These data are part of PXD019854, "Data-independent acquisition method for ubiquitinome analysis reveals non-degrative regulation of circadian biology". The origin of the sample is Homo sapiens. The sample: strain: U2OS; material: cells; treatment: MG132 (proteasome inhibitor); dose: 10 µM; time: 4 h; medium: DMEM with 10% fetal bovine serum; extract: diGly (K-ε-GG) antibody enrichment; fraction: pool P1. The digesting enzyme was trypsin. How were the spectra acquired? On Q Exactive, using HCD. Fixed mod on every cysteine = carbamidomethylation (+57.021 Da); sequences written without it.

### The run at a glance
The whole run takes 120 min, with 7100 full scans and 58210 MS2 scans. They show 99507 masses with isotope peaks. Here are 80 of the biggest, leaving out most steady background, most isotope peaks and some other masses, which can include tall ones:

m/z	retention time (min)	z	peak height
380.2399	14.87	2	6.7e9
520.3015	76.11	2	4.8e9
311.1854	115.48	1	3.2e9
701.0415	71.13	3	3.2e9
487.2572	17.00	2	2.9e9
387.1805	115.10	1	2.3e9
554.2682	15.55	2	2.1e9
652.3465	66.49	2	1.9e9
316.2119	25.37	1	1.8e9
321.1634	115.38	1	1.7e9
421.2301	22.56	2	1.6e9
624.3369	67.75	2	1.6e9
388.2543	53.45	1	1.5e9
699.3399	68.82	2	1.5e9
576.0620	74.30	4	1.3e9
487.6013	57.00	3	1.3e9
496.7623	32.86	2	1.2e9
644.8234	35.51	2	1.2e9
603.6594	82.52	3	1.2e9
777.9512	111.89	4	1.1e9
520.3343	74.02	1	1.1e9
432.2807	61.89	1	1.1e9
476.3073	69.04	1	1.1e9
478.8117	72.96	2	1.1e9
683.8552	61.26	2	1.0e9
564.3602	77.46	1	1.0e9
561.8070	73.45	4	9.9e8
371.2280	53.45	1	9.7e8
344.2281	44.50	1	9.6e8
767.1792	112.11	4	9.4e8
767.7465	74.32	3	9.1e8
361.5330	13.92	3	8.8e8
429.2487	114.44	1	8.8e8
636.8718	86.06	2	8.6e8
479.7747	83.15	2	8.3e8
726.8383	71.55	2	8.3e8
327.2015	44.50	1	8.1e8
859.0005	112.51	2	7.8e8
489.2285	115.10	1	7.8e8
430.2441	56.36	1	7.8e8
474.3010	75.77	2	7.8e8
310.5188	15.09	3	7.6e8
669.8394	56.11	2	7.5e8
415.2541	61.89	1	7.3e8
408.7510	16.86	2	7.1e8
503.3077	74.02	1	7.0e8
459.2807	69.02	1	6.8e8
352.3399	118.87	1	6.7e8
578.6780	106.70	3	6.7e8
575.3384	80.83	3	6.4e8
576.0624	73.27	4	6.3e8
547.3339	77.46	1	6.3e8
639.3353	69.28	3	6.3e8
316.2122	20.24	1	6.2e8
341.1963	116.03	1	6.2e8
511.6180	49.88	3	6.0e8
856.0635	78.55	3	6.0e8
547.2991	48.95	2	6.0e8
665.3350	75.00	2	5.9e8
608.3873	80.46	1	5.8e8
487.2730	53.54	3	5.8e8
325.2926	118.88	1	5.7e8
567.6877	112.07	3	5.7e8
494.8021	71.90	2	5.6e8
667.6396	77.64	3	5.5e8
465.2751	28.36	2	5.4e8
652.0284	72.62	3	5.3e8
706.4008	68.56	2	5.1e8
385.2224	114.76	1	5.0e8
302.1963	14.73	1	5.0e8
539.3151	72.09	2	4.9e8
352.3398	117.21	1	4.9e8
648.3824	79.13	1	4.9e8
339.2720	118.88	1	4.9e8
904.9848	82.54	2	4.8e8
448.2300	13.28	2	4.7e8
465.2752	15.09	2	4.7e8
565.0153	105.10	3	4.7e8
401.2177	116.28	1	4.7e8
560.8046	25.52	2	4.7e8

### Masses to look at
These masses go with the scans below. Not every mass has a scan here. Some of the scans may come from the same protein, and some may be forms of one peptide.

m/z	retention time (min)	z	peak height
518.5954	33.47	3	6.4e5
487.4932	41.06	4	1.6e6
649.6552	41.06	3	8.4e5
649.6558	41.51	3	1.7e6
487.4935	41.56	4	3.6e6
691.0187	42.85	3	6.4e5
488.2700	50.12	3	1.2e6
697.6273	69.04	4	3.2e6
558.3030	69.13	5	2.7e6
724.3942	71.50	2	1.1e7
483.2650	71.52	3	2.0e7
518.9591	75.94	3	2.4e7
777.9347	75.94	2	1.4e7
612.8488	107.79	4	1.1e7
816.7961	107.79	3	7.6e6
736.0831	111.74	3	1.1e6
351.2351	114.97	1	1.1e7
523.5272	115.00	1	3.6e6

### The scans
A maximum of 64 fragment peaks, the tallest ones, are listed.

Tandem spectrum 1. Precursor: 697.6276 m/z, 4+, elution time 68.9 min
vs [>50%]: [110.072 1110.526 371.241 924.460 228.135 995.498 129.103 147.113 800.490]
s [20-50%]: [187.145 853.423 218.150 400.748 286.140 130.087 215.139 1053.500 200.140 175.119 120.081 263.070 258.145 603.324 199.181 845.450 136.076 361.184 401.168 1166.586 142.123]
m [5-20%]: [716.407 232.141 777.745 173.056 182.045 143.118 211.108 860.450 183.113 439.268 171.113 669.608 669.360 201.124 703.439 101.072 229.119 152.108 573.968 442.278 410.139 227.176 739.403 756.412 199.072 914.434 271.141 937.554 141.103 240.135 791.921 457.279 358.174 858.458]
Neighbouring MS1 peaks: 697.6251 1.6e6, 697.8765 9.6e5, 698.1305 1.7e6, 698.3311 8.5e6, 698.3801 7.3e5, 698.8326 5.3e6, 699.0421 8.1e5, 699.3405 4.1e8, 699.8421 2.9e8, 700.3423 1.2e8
Rank 1: LTK(gg)DGNVLLHEM(ox)QIQHPTASLIAK 90%
From: T-complex protein 1 subunit zeta (CCT6A, P40227)
Annotated peaks: 110.072 -> imm. H, 129.103 -> y1-18, 147.113 -> y1, 800.490 -> y8, 187.145 -> a2, 218.150 -> y2, 400.748 -> y8^2, 130.087 -> y1-17, 215.139 -> b2, 200.140 -> y2-18, 777.745 -> y21^3, 860.450 -> y15^2, 439.268 -> b3-18, 669.608 -> y23^4 isotope, 669.360 -> y23^4, 201.124 -> y2-17, 703.439 -> y7, 101.072 -> imm. Q, 573.968 -> y15^3, 739.403 -> y20^3, 271.141 -> internal GNV, 937.554 -> y9, 791.921 -> y14^2, 457.279 -> b3, 858.458 -> y22^3

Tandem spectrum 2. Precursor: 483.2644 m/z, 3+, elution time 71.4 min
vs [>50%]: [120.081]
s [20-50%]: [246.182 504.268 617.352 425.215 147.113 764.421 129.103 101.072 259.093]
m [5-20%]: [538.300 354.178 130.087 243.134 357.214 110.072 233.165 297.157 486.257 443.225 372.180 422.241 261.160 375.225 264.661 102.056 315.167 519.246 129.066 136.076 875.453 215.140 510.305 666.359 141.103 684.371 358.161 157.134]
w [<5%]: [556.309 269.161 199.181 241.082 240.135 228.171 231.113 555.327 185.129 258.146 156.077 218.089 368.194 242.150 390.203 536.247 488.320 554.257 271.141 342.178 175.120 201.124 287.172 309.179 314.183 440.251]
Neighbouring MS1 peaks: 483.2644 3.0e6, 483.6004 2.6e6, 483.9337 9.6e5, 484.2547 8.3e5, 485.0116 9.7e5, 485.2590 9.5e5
Rank 1: EK(gg)ALQFLEEVK 99%
From: T-complex protein 1 subunit zeta (CCT6A, P40227)
Annotated peaks: 120.081 -> imm. F, 246.182 -> y2, 504.268 -> y4, 617.352 -> y5, 425.215 -> b3-18, 147.113 -> y1, 764.421 -> y6, 129.103 -> y1-18, 101.072 -> imm. Q, 259.093 -> internal EE, 538.300 -> b4-18, 354.178 -> b2-18, 130.087 -> y1-17, 243.134 -> internal LE, 357.214 -> y3-18, 233.165 -> internal FL-28, 486.257 -> y4-18, 443.225 -> b3, 372.180 -> internal LEE, 261.160 -> internal FL, 375.225 -> y3, 102.056 -> a1, 519.246 -> internal FLEE, 875.453 -> y7-17, 215.140 -> internal LE-28, 666.359 -> b5-18, 684.371 -> b5, 358.161 -> internal EEV, 157.134 -> internal AL-28, 556.309 -> b4, 241.082 -> internal EE-18, 228.171 -> y2-18, 555.327 -> internal K(gg)ALQ, 185.129 -> internal AL, 242.150 -> internal LQ, 390.203 -> internal FLE, 309.179 -> y5^2, 314.183 -> internal K(gg)A, 440.251 -> y10^3

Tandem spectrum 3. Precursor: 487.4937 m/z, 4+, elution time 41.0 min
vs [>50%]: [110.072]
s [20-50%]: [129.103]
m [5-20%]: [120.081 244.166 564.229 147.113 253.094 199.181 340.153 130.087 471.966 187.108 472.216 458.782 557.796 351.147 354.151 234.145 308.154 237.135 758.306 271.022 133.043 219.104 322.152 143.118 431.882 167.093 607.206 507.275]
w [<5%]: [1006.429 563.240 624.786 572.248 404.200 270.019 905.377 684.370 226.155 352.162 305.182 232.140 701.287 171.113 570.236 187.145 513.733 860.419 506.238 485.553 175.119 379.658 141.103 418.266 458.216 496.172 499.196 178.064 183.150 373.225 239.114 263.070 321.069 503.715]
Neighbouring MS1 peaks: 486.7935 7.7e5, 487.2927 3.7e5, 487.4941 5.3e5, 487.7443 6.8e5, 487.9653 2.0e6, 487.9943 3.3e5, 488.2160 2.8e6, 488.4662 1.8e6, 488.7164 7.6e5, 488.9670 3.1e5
Rank 1: TDM(ox)DQIITSK(gg)EHLASK 99%
From: Protein Niban 2 (NIBAN2, Q96TA1)
Annotated peaks: 110.072 -> imm. H, 129.103 -> y1-18, 147.113 -> y1, 130.087 -> y1-17, 557.796 -> y9^2, 234.145 -> y2, 607.206 -> b5, 507.275 -> y8^2, 684.370 -> y6, 305.182 -> y3, 418.266 -> y4
Apparently also in the isolation window: HDVM(ox)AHVHTFGHCCPK, charge 4, m/z 487.97; its peaks: 244.166 -> y2, 253.094 -> b2, 352.162 -> b3, 404.200 -> y3, 499.196 -> b4, 564.229 -> y4, 570.236 -> b5, 701.287 -> y5, 758.306 -> y6, 905.377 -> y7, 1006.429 -> y8

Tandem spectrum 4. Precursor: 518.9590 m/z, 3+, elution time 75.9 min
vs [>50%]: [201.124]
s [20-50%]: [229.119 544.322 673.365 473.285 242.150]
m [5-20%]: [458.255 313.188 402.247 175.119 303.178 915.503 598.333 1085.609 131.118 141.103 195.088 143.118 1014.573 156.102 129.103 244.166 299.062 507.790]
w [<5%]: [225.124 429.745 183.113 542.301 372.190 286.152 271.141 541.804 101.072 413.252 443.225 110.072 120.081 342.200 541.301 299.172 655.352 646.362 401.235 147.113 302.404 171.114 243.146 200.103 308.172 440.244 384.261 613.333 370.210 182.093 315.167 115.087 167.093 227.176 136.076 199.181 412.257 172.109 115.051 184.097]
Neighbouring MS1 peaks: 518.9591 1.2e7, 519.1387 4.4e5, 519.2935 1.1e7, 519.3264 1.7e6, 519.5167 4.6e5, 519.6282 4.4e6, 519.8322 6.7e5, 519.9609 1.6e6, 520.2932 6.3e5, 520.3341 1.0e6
Rank 1: DILQAVK(gg)EAAVQR 99%
From: Protein Niban 2 (NIBAN2, Q96TA1)
Annotated peaks: 201.124 -> a2, 229.119 -> b2, 544.322 -> y5, 673.365 -> y6, 473.285 -> y4, 242.150 -> internal LQ, 458.255 -> y7^2, 313.188 -> internal LQA, 402.247 -> y3, 175.119 -> y1, 303.178 -> y2, 915.503 -> y7, 598.333 -> y10-18^2, 1085.609 -> y9, 143.118 -> internal AV-28, 1014.573 -> y8, 507.790 -> y8^2, 372.190 -> internal K(gg)E, 286.152 -> y2-17, 101.072 -> imm. Q, 413.252 -> internal AVK(gg), 443.225 -> internal K(gg)EA, 342.200 -> b3, 541.301 -> b5, 299.172 -> internal QAV, 655.352 -> y6-18, 171.114 -> internal AV, 200.103 -> internal QA, 370.210 -> internal AAVQ, 227.176 -> internal IL, 199.181 -> internal IL-28, 412.257 -> internal LQAV, 172.109 -> internal QA-28

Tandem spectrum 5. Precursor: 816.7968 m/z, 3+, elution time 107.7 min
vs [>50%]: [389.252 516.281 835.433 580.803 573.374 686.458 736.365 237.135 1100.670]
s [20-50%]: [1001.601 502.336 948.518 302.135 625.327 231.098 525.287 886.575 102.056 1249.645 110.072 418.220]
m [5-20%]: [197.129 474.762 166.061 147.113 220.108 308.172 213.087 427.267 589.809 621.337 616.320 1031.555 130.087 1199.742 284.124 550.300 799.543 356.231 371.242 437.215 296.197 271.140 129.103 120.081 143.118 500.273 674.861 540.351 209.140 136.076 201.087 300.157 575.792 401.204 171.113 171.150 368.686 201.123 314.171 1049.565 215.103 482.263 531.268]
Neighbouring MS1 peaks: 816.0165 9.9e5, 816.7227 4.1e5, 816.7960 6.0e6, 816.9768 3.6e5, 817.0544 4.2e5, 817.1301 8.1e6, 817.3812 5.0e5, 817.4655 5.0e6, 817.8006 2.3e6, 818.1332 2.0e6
Rank 1: VHAELADVLTEAVVDSILAIK(gg)K 99%
From: T-complex protein 1 subunit zeta (CCT6A, P40227)
Annotated peaks: 389.252 -> y2, 516.281 -> b10-18^2, 835.433 -> b8, 580.803 -> b11-18^2, 573.374 -> y4, 686.458 -> y5, 736.365 -> b7, 237.135 -> b2, 1100.670 -> y9, 1001.601 -> y8, 502.336 -> y3, 948.518 -> b9, 302.135 -> internal TEA, 625.327 -> b12^2, 231.098 -> internal TE, 525.287 -> b10^2, 886.575 -> y7, 102.056 -> imm. E, 1249.645 -> b12, 110.072 -> imm. H, 418.220 -> b8^2, 474.762 -> b9^2, 147.113 -> y1, 308.172 -> b3, 213.087 -> internal TE-18, 427.267 -> internal AIK(gg), 589.809 -> b11^2, 621.337 -> b6, 616.320 -> b12-18^2, 1031.555 -> b10-18, 130.087 -> y1-17, 1199.742 -> y10, 284.124 -> internal TEA-18, 550.300 -> b5, 799.543 -> y6, 356.231 -> internal IK(gg), 371.242 -> y2-18, 437.215 -> b4, 129.103 -> y1-18, 143.118 -> internal AV-28, 674.861 -> b13^2, 540.351 -> internal LAIK(gg), 209.140 -> a2, 201.087 -> internal AE, 300.157 -> internal LAD, 401.204 -> internal TEAV, 171.113 -> internal AV, 368.686 -> b7^2, 201.123 -> internal SI, 314.171 -> internal AEL, 1049.565 -> b10, 215.103 -> internal DV

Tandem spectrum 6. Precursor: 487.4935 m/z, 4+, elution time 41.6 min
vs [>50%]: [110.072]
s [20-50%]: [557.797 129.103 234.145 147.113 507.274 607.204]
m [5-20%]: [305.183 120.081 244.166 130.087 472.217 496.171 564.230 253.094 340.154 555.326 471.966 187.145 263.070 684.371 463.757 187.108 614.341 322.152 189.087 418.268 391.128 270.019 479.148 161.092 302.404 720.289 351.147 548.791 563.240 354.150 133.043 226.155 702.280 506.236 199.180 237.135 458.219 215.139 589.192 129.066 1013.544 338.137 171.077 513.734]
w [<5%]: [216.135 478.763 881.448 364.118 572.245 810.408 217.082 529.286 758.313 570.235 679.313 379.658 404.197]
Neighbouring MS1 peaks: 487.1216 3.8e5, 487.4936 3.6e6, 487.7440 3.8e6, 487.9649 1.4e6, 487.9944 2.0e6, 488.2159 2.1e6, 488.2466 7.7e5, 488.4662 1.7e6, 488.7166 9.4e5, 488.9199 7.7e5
Same precursor as scan 3. Shared peaks include that scan's b5, y1, y2, y3, y4, y6, y8^2 and y9^2.
Rank 1: TDM(ox)DQIITSK(gg)EHLASK 99%
From: Protein Niban 2 (NIBAN2, Q96TA1)
Annotated peaks: 110.072 -> imm. H, 557.797 -> y9^2, 129.103 -> y1-18, 234.145 -> y2, 147.113 -> y1, 507.274 -> y8^2, 607.204 -> b5, 305.183 -> y3, 130.087 -> y1-17, 555.326 -> y5, 187.145 -> internal IT-28, 263.070 -> internal DM(ox), 684.371 -> y6, 463.757 -> y7^2, 614.341 -> y10^2, 189.087 -> a2, 418.268 -> y4, 391.128 -> internal M(ox)DQ, 479.148 -> b4, 720.289 -> b6, 548.791 -> y9-18^2, 702.280 -> b6-18, 215.139 -> internal IT, 589.192 -> b5-18, 1013.544 -> y8, 216.135 -> y2-18, 364.118 -> b3, 217.082 -> b2
Apparently also in the isolation window: HDVM(ox)AHVHTFGHCCPK, charge 4, m/z 487.97; its peaks: 244.166 -> y2, 253.094 -> b2, 404.197 -> y3, 564.230 -> y4, 570.235 -> b5, 758.313 -> y6

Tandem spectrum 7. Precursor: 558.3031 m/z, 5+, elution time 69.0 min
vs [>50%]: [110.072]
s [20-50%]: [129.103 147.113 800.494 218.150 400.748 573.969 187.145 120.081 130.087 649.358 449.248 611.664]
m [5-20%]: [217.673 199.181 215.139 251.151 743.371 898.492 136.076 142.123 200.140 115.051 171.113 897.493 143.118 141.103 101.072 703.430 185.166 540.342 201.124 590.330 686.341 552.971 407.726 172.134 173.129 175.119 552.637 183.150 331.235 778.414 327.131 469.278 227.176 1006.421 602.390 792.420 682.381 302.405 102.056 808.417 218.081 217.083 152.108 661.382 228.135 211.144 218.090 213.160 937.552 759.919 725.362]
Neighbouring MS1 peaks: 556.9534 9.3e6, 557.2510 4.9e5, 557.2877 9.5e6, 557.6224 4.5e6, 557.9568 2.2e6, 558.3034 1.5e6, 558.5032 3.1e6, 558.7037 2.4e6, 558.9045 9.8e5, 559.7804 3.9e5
Same neutral mass as scan 1, in a different charge state and at about the same time. The peaks in common include that scan's b2, y1, y2, y7, y8, y8^2, y9 and y15^3.
Rank 1: LTK(gg)DGNVLLHEM(ox)QIQHPTASLIAK 99%
From: T-complex protein 1 subunit zeta (CCT6A, P40227)
Annotated peaks: 110.072 -> imm. H, 129.103 -> y1-18, 147.113 -> y1, 800.494 -> y8, 218.150 -> y2, 400.748 -> y8^2, 573.969 -> y15^3, 187.145 -> a2, 130.087 -> y1-17, 649.358 -> y17^3, 611.664 -> y16^3, 199.181 -> internal LL-28, 215.139 -> b2, 251.151 -> internal LH, 743.371 -> b6, 200.140 -> y2-18, 101.072 -> imm. Q, 703.430 -> y7, 185.166 -> internal VL-28, 201.124 -> y2-17, 331.235 -> y3, 469.278 -> y9^2, 227.176 -> internal LL, 602.390 -> y6, 682.381 -> y18^3, 102.056 -> imm. E, 213.160 -> internal VL, 937.552 -> y9, 725.362 -> b6-18

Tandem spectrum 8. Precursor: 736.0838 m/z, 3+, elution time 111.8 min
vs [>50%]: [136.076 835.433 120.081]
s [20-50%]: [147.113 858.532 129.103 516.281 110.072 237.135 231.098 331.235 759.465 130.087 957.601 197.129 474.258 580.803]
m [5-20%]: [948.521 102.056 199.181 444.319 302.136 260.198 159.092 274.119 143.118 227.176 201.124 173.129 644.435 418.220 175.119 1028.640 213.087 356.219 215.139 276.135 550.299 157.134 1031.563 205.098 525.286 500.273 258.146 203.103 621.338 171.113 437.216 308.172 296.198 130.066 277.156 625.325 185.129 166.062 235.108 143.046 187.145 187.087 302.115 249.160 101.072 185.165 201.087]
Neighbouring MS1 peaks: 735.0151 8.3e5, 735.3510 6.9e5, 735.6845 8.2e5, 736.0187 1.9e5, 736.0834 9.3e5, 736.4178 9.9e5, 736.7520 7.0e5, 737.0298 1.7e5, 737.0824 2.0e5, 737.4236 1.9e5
Relative to scan 5, this peptide measures about 242.14 Da lighter. Recurring here: that scan's b5, b6, b8, b8^2, b9, b10^2, b12^2 and y1. Shifted by that mass: scan 5's y3 to 260.198 (y2 here), y4 to 331.235 (y3 here), y5 to 444.319 (y4 here), y7 to 644.435 (y6 here), y8 to 759.465 (y7 here).
Rank 1: VHAELADVLTEAVVDSILAIK 99%
From: T-complex protein 1 subunit zeta (CCT6A, P40227)
Annotated peaks: 835.433 -> b8, 147.113 -> y1, 858.532 -> y8, 129.103 -> y1-18, 516.281 -> b10-18^2, 110.072 -> imm. H, 237.135 -> b2, 231.098 -> internal TE, 331.235 -> y3, 759.465 -> y7, 130.087 -> y1-17, 957.601 -> y9, 197.129 -> internal LT-18, 580.803 -> b11-18^2, 948.521 -> b9, 102.056 -> imm. E, 199.181 -> internal IL-28, 444.319 -> y4, 302.136 -> internal TEA, 260.198 -> y2, 143.118 -> internal AV-28, 227.176 -> internal IL, 201.124 -> internal SI, 173.129 -> internal SI-28, 644.435 -> y6, 418.220 -> b8^2, 1028.640 -> y10, 213.087 -> internal TE-18, 215.139 -> internal LT, 550.299 -> b5, 157.134 -> internal LA-28, 1031.563 -> b10-18, 525.286 -> b10^2, 203.103 -> internal TE-28, 621.338 -> b6, 171.113 -> internal AV, 437.216 -> b4, 308.172 -> b3, 625.325 -> b12^2, 185.129 -> internal LA, 187.145 -> internal LT-28, 201.087 -> internal AE

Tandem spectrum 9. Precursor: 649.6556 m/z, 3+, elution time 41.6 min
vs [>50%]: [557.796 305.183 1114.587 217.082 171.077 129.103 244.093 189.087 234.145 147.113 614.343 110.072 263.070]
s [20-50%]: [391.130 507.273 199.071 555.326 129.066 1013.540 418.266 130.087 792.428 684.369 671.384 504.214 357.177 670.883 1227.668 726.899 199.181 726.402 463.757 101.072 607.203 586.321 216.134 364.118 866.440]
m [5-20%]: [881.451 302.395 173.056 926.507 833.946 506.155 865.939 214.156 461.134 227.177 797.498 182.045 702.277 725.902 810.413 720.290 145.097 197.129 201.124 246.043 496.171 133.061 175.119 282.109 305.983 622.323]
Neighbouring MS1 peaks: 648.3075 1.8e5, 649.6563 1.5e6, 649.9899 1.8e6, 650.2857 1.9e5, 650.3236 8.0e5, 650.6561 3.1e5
The same neutral mass as scan 6, in a different charge state and at about the same time. The peaks in common include that scan's y4, y5, y6, y7^2, y8, y8^2, y9^2 and y10^2.
Rank 1: TDM(ox)DQIITSK(gg)EHLASK 99%
From: Protein Niban 2 (NIBAN2, Q96TA1)
Annotated peaks: 557.796 -> y9^2, 305.183 -> y3, 1114.587 -> y9, 217.082 -> b2, 129.103 -> y1-18, 244.093 -> internal DQ, 189.087 -> a2, 234.145 -> y2, 147.113 -> y1, 614.343 -> y10^2, 110.072 -> imm. H, 263.070 -> internal DM(ox), 391.130 -> internal M(ox)DQ, 507.273 -> y8^2, 199.071 -> b2-18, 555.326 -> y5, 1013.540 -> y8, 418.266 -> y4, 130.087 -> y1-17, 792.428 -> y13^2, 684.369 -> y6, 671.384 -> y11^2 isotope, 504.214 -> internal M(ox)DQI, 357.177 -> internal DQI, 670.883 -> y11^2, 1227.668 -> y10, 726.899 -> y12-17^2 isotope, 199.181 -> internal II-28, 726.402 -> y12-17^2, 463.757 -> y7^2, 101.072 -> imm. Q, 607.203 -> b5, 216.134 -> y2-18, 364.118 -> b3, 866.440 -> y14^2 isotope, 926.507 -> y7, 833.946 -> y14-64^2, 506.155 -> internal DM(ox)DQ, 865.939 -> y14^2, 461.134 -> b4-18, 227.177 -> internal II, 702.277 -> b6-18, 725.902 -> y12-18^2, 720.290 -> b6, 201.124 -> y4-17^2

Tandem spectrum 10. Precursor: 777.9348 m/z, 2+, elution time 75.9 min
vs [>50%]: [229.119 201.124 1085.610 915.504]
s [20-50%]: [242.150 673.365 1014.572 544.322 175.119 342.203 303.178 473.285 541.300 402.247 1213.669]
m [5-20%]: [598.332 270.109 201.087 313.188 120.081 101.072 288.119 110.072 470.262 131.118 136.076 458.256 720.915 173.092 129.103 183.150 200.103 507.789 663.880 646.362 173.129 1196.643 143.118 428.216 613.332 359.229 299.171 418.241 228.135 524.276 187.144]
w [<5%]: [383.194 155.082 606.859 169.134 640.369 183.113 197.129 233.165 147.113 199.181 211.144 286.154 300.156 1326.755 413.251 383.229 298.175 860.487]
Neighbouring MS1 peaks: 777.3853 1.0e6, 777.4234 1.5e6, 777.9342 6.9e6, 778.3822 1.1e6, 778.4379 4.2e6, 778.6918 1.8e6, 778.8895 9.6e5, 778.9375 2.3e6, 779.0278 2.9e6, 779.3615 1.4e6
Same neutral mass as scan 4, at another charge and at about the same time. Recurring here: that scan's y4, y5, y6, y7, y7^2, y8, y8^2 and y9.
Rank 1: DILQAVK(gg)EAAVQR 99%
From: Protein Niban 2 (NIBAN2, Q96TA1)
Annotated peaks: 229.119 -> b2, 201.124 -> a2, 1085.610 -> y9, 915.504 -> y7, 242.150 -> internal LQ, 673.365 -> y6, 1014.572 -> y8, 544.322 -> y5, 175.119 -> y1, 342.203 -> b3, 303.178 -> y2, 473.285 -> y4, 541.300 -> b5, 402.247 -> y3, 1213.669 -> y10, 598.332 -> y10-18^2, 201.087 -> internal EA, 313.188 -> internal LQA, 101.072 -> imm. Q, 470.262 -> b4, 458.256 -> y7^2, 173.092 -> internal EA-28, 200.103 -> internal QA, 507.789 -> y8^2, 663.880 -> y11^2, 1196.643 -> y10-17, 299.171 -> internal QAV, 228.135 -> internal VQ, 524.276 -> b5-17, 640.369 -> b6, 286.154 -> y2-17, 1326.755 -> y11, 413.251 -> internal AVK(gg)

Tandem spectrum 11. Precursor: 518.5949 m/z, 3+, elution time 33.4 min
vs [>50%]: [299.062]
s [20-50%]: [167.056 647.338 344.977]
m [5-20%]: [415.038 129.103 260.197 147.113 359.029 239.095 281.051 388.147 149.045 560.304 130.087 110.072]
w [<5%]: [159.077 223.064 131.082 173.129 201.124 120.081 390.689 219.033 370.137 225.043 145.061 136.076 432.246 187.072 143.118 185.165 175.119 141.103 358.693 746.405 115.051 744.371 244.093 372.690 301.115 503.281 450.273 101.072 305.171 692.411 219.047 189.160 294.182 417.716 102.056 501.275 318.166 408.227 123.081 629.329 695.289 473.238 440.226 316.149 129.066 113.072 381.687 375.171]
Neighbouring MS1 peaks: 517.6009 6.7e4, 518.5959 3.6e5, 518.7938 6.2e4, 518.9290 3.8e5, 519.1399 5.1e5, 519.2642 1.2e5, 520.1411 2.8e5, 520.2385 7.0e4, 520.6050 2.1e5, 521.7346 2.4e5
Rank 1: GTM(ox)K(gg)M(ox)LVSGAGDIK 99%
From: T-complex protein 1 subunit zeta (CCT6A, P40227) (or a close relative)
Annotated peaks: 647.338 -> y7, 129.103 -> y1-18, 260.197 -> y2, 147.113 -> y1, 560.304 -> y6, 130.087 -> y1-17, 159.077 -> b2, 131.082 -> a2, 432.246 -> y4, 746.405 -> y8, 744.371 -> b6-64, 503.281 -> y5, 629.329 -> y7-18, 695.289 -> b5

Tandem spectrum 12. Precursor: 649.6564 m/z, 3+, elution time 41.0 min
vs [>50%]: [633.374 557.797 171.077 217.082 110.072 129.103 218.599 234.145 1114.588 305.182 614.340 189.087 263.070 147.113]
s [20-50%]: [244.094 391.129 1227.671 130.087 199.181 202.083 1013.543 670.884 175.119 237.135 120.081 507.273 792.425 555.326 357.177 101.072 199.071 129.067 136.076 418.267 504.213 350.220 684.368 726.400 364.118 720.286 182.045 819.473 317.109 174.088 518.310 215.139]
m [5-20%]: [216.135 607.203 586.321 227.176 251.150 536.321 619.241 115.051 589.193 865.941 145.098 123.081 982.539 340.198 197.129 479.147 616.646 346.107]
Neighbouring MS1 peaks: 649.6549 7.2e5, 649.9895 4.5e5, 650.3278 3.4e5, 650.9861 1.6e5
The same neutral mass as scan 3, at another charge and at about the same time. Recurring here: that scan's b5, y1, y2, y3, y4, y6, y8^2 and y9^2.
Rank 1: TDM(ox)DQIITSK(gg)EHLASK 99%
From: Protein Niban 2 (NIBAN2, Q96TA1)
Annotated peaks: 557.797 -> y9^2, 217.082 -> b2, 110.072 -> imm. H, 129.103 -> y1-18, 234.145 -> y2, 1114.588 -> y9, 305.182 -> y3, 614.340 -> y10^2, 189.087 -> a2, 263.070 -> internal DM(ox), 147.113 -> y1, 244.094 -> internal DQ, 391.129 -> internal M(ox)DQ, 1227.671 -> y10, 130.087 -> y1-17, 199.181 -> internal II-28, 1013.543 -> y8, 670.884 -> y11^2, 507.273 -> y8^2, 792.425 -> y13^2, 555.326 -> y5, 357.177 -> internal DQI, 101.072 -> imm. Q, 199.071 -> b2-18, 418.267 -> y4, 504.213 -> internal M(ox)DQI, 684.368 -> y6, 726.400 -> y12-17^2, 364.118 -> b3, 720.286 -> b6, 215.139 -> internal IT, 216.135 -> y2-18, 607.203 -> b5, 227.176 -> internal II, 251.150 -> internal HL, 589.193 -> b5-18, 865.941 -> y14^2, 197.129 -> internal IT-18, 479.147 -> b4, 346.107 -> b3-18

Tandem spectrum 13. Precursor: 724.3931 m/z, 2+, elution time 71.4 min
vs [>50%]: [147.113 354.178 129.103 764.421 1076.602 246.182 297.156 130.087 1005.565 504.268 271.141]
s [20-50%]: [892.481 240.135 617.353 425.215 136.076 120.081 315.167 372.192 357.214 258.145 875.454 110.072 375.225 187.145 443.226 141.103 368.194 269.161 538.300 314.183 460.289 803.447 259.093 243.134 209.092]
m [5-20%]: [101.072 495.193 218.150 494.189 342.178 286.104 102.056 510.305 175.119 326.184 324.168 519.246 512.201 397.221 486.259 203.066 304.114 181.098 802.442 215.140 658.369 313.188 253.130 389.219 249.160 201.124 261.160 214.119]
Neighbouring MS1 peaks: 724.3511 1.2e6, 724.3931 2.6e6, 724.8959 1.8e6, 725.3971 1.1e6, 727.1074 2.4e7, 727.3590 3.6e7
The same neutral mass as scan 2, at another charge and at about the same time. Shared peaks include that scan's b3, y1, y2, y3, y4, y5 and y6.
Rank 1: EK(gg)ALQFLEEVK 99%
From: T-complex protein 1 subunit zeta (CCT6A, P40227)
Annotated peaks: 147.113 -> y1, 354.178 -> b2-18, 129.103 -> y1-18, 764.421 -> y6, 1076.602 -> y9, 246.182 -> y2, 130.087 -> y1-17, 1005.565 -> y8, 504.268 -> y4, 892.481 -> y7, 617.353 -> y5, 425.215 -> b3-18, 120.081 -> imm. F, 372.192 -> b2, 357.214 -> y3-18, 875.454 -> y7-17, 375.225 -> y3, 443.226 -> b3, 538.300 -> b4-18, 314.183 -> internal K(gg)A, 259.093 -> internal EE, 243.134 -> internal LE, 101.072 -> imm. Q, 102.056 -> a1, 519.246 -> internal FLEE, 486.259 -> y4-18, 215.140 -> internal LE-28, 313.188 -> internal ALQ, 389.219 -> internal LQF, 261.160 -> internal FL

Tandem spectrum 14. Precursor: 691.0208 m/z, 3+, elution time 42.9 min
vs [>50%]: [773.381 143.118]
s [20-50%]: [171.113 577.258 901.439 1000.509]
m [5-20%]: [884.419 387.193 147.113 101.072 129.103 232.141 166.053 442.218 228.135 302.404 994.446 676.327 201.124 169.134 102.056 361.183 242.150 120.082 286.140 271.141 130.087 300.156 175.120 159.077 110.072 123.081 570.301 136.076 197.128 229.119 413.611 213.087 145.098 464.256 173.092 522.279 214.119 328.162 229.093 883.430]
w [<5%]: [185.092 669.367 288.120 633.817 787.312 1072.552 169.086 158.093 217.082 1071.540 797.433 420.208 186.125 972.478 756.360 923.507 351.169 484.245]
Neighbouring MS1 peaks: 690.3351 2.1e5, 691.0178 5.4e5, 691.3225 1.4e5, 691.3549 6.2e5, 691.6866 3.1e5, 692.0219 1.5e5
Rank 1: GLETTK(gg)NNVVQPVSEEGR 99%
From: Heat shock factor protein 2 (HSF2, Q03933)
Annotated peaks: 773.381 -> y7, 143.118 -> a2, 171.113 -> b2, 577.258 -> y5, 901.439 -> y8, 1000.509 -> y9, 884.419 -> y8-17, 387.193 -> y7^2, 101.072 -> imm. Q, 232.141 -> y2, 442.218 -> y8-18^2, 228.135 -> internal VQ, 676.327 -> y6, 169.134 -> internal PV-28, 102.056 -> imm. E, 361.183 -> y3, 300.156 -> b3, 175.120 -> y1, 570.301 -> internal K(gg)NNV, 197.128 -> internal PV, 214.119 -> internal NV, 328.162 -> internal NNV, 229.093 -> internal NN, 883.430 -> y8-18, 1072.552 -> b9 isotope, 158.093 -> y1-17, 217.082 -> internal SE, 1071.540 -> b9, 186.125 -> internal NV-28, 972.478 -> b8, 756.360 -> y7-17, 484.245 -> b5-18

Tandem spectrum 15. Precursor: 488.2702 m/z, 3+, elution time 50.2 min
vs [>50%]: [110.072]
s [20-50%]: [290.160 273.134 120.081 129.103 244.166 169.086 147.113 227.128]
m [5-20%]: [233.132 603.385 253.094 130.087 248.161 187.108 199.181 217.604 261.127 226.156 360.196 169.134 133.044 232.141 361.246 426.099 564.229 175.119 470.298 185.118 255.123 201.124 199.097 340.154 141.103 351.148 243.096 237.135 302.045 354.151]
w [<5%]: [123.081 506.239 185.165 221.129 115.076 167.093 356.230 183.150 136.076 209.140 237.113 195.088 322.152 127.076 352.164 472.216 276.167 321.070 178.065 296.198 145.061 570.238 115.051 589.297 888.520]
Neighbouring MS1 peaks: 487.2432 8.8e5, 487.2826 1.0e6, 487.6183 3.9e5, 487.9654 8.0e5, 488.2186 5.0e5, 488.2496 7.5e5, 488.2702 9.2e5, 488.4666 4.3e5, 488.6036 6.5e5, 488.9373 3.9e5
Rank 1: M(ox)LVSGAGDIK(gg)LTK 99%
From: T-complex protein 1 subunit zeta (CCT6A, P40227) (or a close relative)
Annotated peaks: 129.103 -> y1-18, 147.113 -> y1, 233.132 -> a2, 603.385 -> y4, 130.087 -> y1-17, 248.161 -> y2, 261.127 -> b2, 360.196 -> b3, 361.246 -> y3, 296.198 -> b3-64, 888.520 -> y7

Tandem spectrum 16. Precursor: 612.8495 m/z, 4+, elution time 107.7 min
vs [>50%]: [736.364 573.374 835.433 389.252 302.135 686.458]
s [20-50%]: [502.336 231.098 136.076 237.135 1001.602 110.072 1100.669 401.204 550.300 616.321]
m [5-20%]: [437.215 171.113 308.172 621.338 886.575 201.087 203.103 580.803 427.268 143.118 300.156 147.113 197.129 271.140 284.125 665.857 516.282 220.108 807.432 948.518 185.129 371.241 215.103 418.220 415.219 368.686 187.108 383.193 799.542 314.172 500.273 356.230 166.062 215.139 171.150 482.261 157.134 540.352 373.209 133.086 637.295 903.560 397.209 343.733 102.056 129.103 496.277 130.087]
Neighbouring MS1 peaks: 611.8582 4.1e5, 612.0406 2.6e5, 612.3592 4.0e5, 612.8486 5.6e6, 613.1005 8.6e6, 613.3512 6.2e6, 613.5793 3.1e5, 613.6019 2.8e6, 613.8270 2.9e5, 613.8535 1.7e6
Same neutral mass as scan 5, at another charge and at about the same time. The peaks in common include that scan's y2, y3, y4, y5, y6, y7, y8 and y9.
Rank 1: VHAELADVLTEAVVDSILAIK(gg)K 99%
From: T-complex protein 1 subunit zeta (CCT6A, P40227)
Annotated peaks: 736.364 -> b7, 573.374 -> y4, 835.433 -> b8, 389.252 -> y2, 302.135 -> internal TEA, 686.458 -> y5, 502.336 -> y3, 231.098 -> internal TE, 237.135 -> b2, 1001.602 -> y8, 110.072 -> imm. H, 1100.669 -> y9, 401.204 -> internal TEAV, 550.300 -> b5, 616.321 -> b12-18^2, 437.215 -> b4, 171.113 -> internal AV, 308.172 -> b3, 621.338 -> b6, 886.575 -> y7, 201.087 -> internal AE, 203.103 -> internal TE-28, 580.803 -> b11-18^2, 427.268 -> internal AIK(gg), 143.118 -> internal AV-28, 300.156 -> internal LAD, 147.113 -> y1, 197.129 -> internal LT-18, 284.125 -> internal TEA-18, 665.857 -> b13-18^2, 516.282 -> b10-18^2, 948.518 -> b9, 185.129 -> internal LA, 371.241 -> y2-18, 215.103 -> internal DV, 418.220 -> b8^2, 415.219 -> internal LTEA, 368.686 -> b7^2, 187.108 -> internal DV-28, 799.542 -> y6, 314.172 -> internal AEL, 356.230 -> internal IK(gg), 215.139 -> internal LT, 157.134 -> internal LA-28, 540.352 -> internal LAIK(gg), 343.733 -> y5^2, 102.056 -> imm. E, 129.103 -> y1-18, 130.087 -> y1-17

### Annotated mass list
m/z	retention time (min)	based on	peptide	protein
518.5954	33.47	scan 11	GTM(ox)K(gg)M(ox)LVSGAGDIK	CCT6A (or a close relative)
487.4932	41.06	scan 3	TDM(ox)DQIITSK(gg)EHLASK	NIBAN2
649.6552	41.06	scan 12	TDM(ox)DQIITSK(gg)EHLASK	NIBAN2
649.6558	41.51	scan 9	TDM(ox)DQIITSK(gg)EHLASK	NIBAN2
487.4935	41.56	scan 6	TDM(ox)DQIITSK(gg)EHLASK	NIBAN2
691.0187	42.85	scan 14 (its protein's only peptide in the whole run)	GLETTK(gg)NNVVQPVSEEGR	HSF2 (rests on one peptide)
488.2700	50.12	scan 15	M(ox)LVSGAGDIK(gg)LTK	CCT6A (or a close relative)
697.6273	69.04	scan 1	LTK(gg)DGNVLLHEM(ox)QIQHPTASLIAK	CCT6A
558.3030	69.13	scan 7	LTK(gg)DGNVLLHEM(ox)QIQHPTASLIAK	CCT6A
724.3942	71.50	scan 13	EK(gg)ALQFLEEVK	CCT6A
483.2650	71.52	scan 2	EK(gg)ALQFLEEVK	CCT6A
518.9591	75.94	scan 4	DILQAVK(gg)EAAVQR	NIBAN2
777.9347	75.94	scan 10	DILQAVK(gg)EAAVQR	NIBAN2
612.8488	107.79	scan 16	VHAELADVLTEAVVDSILAIK(gg)K	CCT6A
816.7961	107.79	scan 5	VHAELADVLTEAVVDSILAIK(gg)K	CCT6A
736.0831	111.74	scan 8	VHAELADVLTEAVVDSILAIK	CCT6A
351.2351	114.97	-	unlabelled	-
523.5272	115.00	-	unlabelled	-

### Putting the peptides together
- Scans 1, 2, 5, 7, 8, 11, 13, 15 and 16: 6 peptides of T-complex protein 1 subunit zeta (CCT6A, P40227). These scans cover residues 42-79, 128-138 and 160-181 of its 531 residues. 2 of the peptides could also come from a close relative.
- Scans 3, 4, 6, 9, 10 and 12: 2 peptides of Protein Niban 2 (NIBAN2, Q96TA1). These scans cover residues 307-322 and 548-560 of its 746 residues.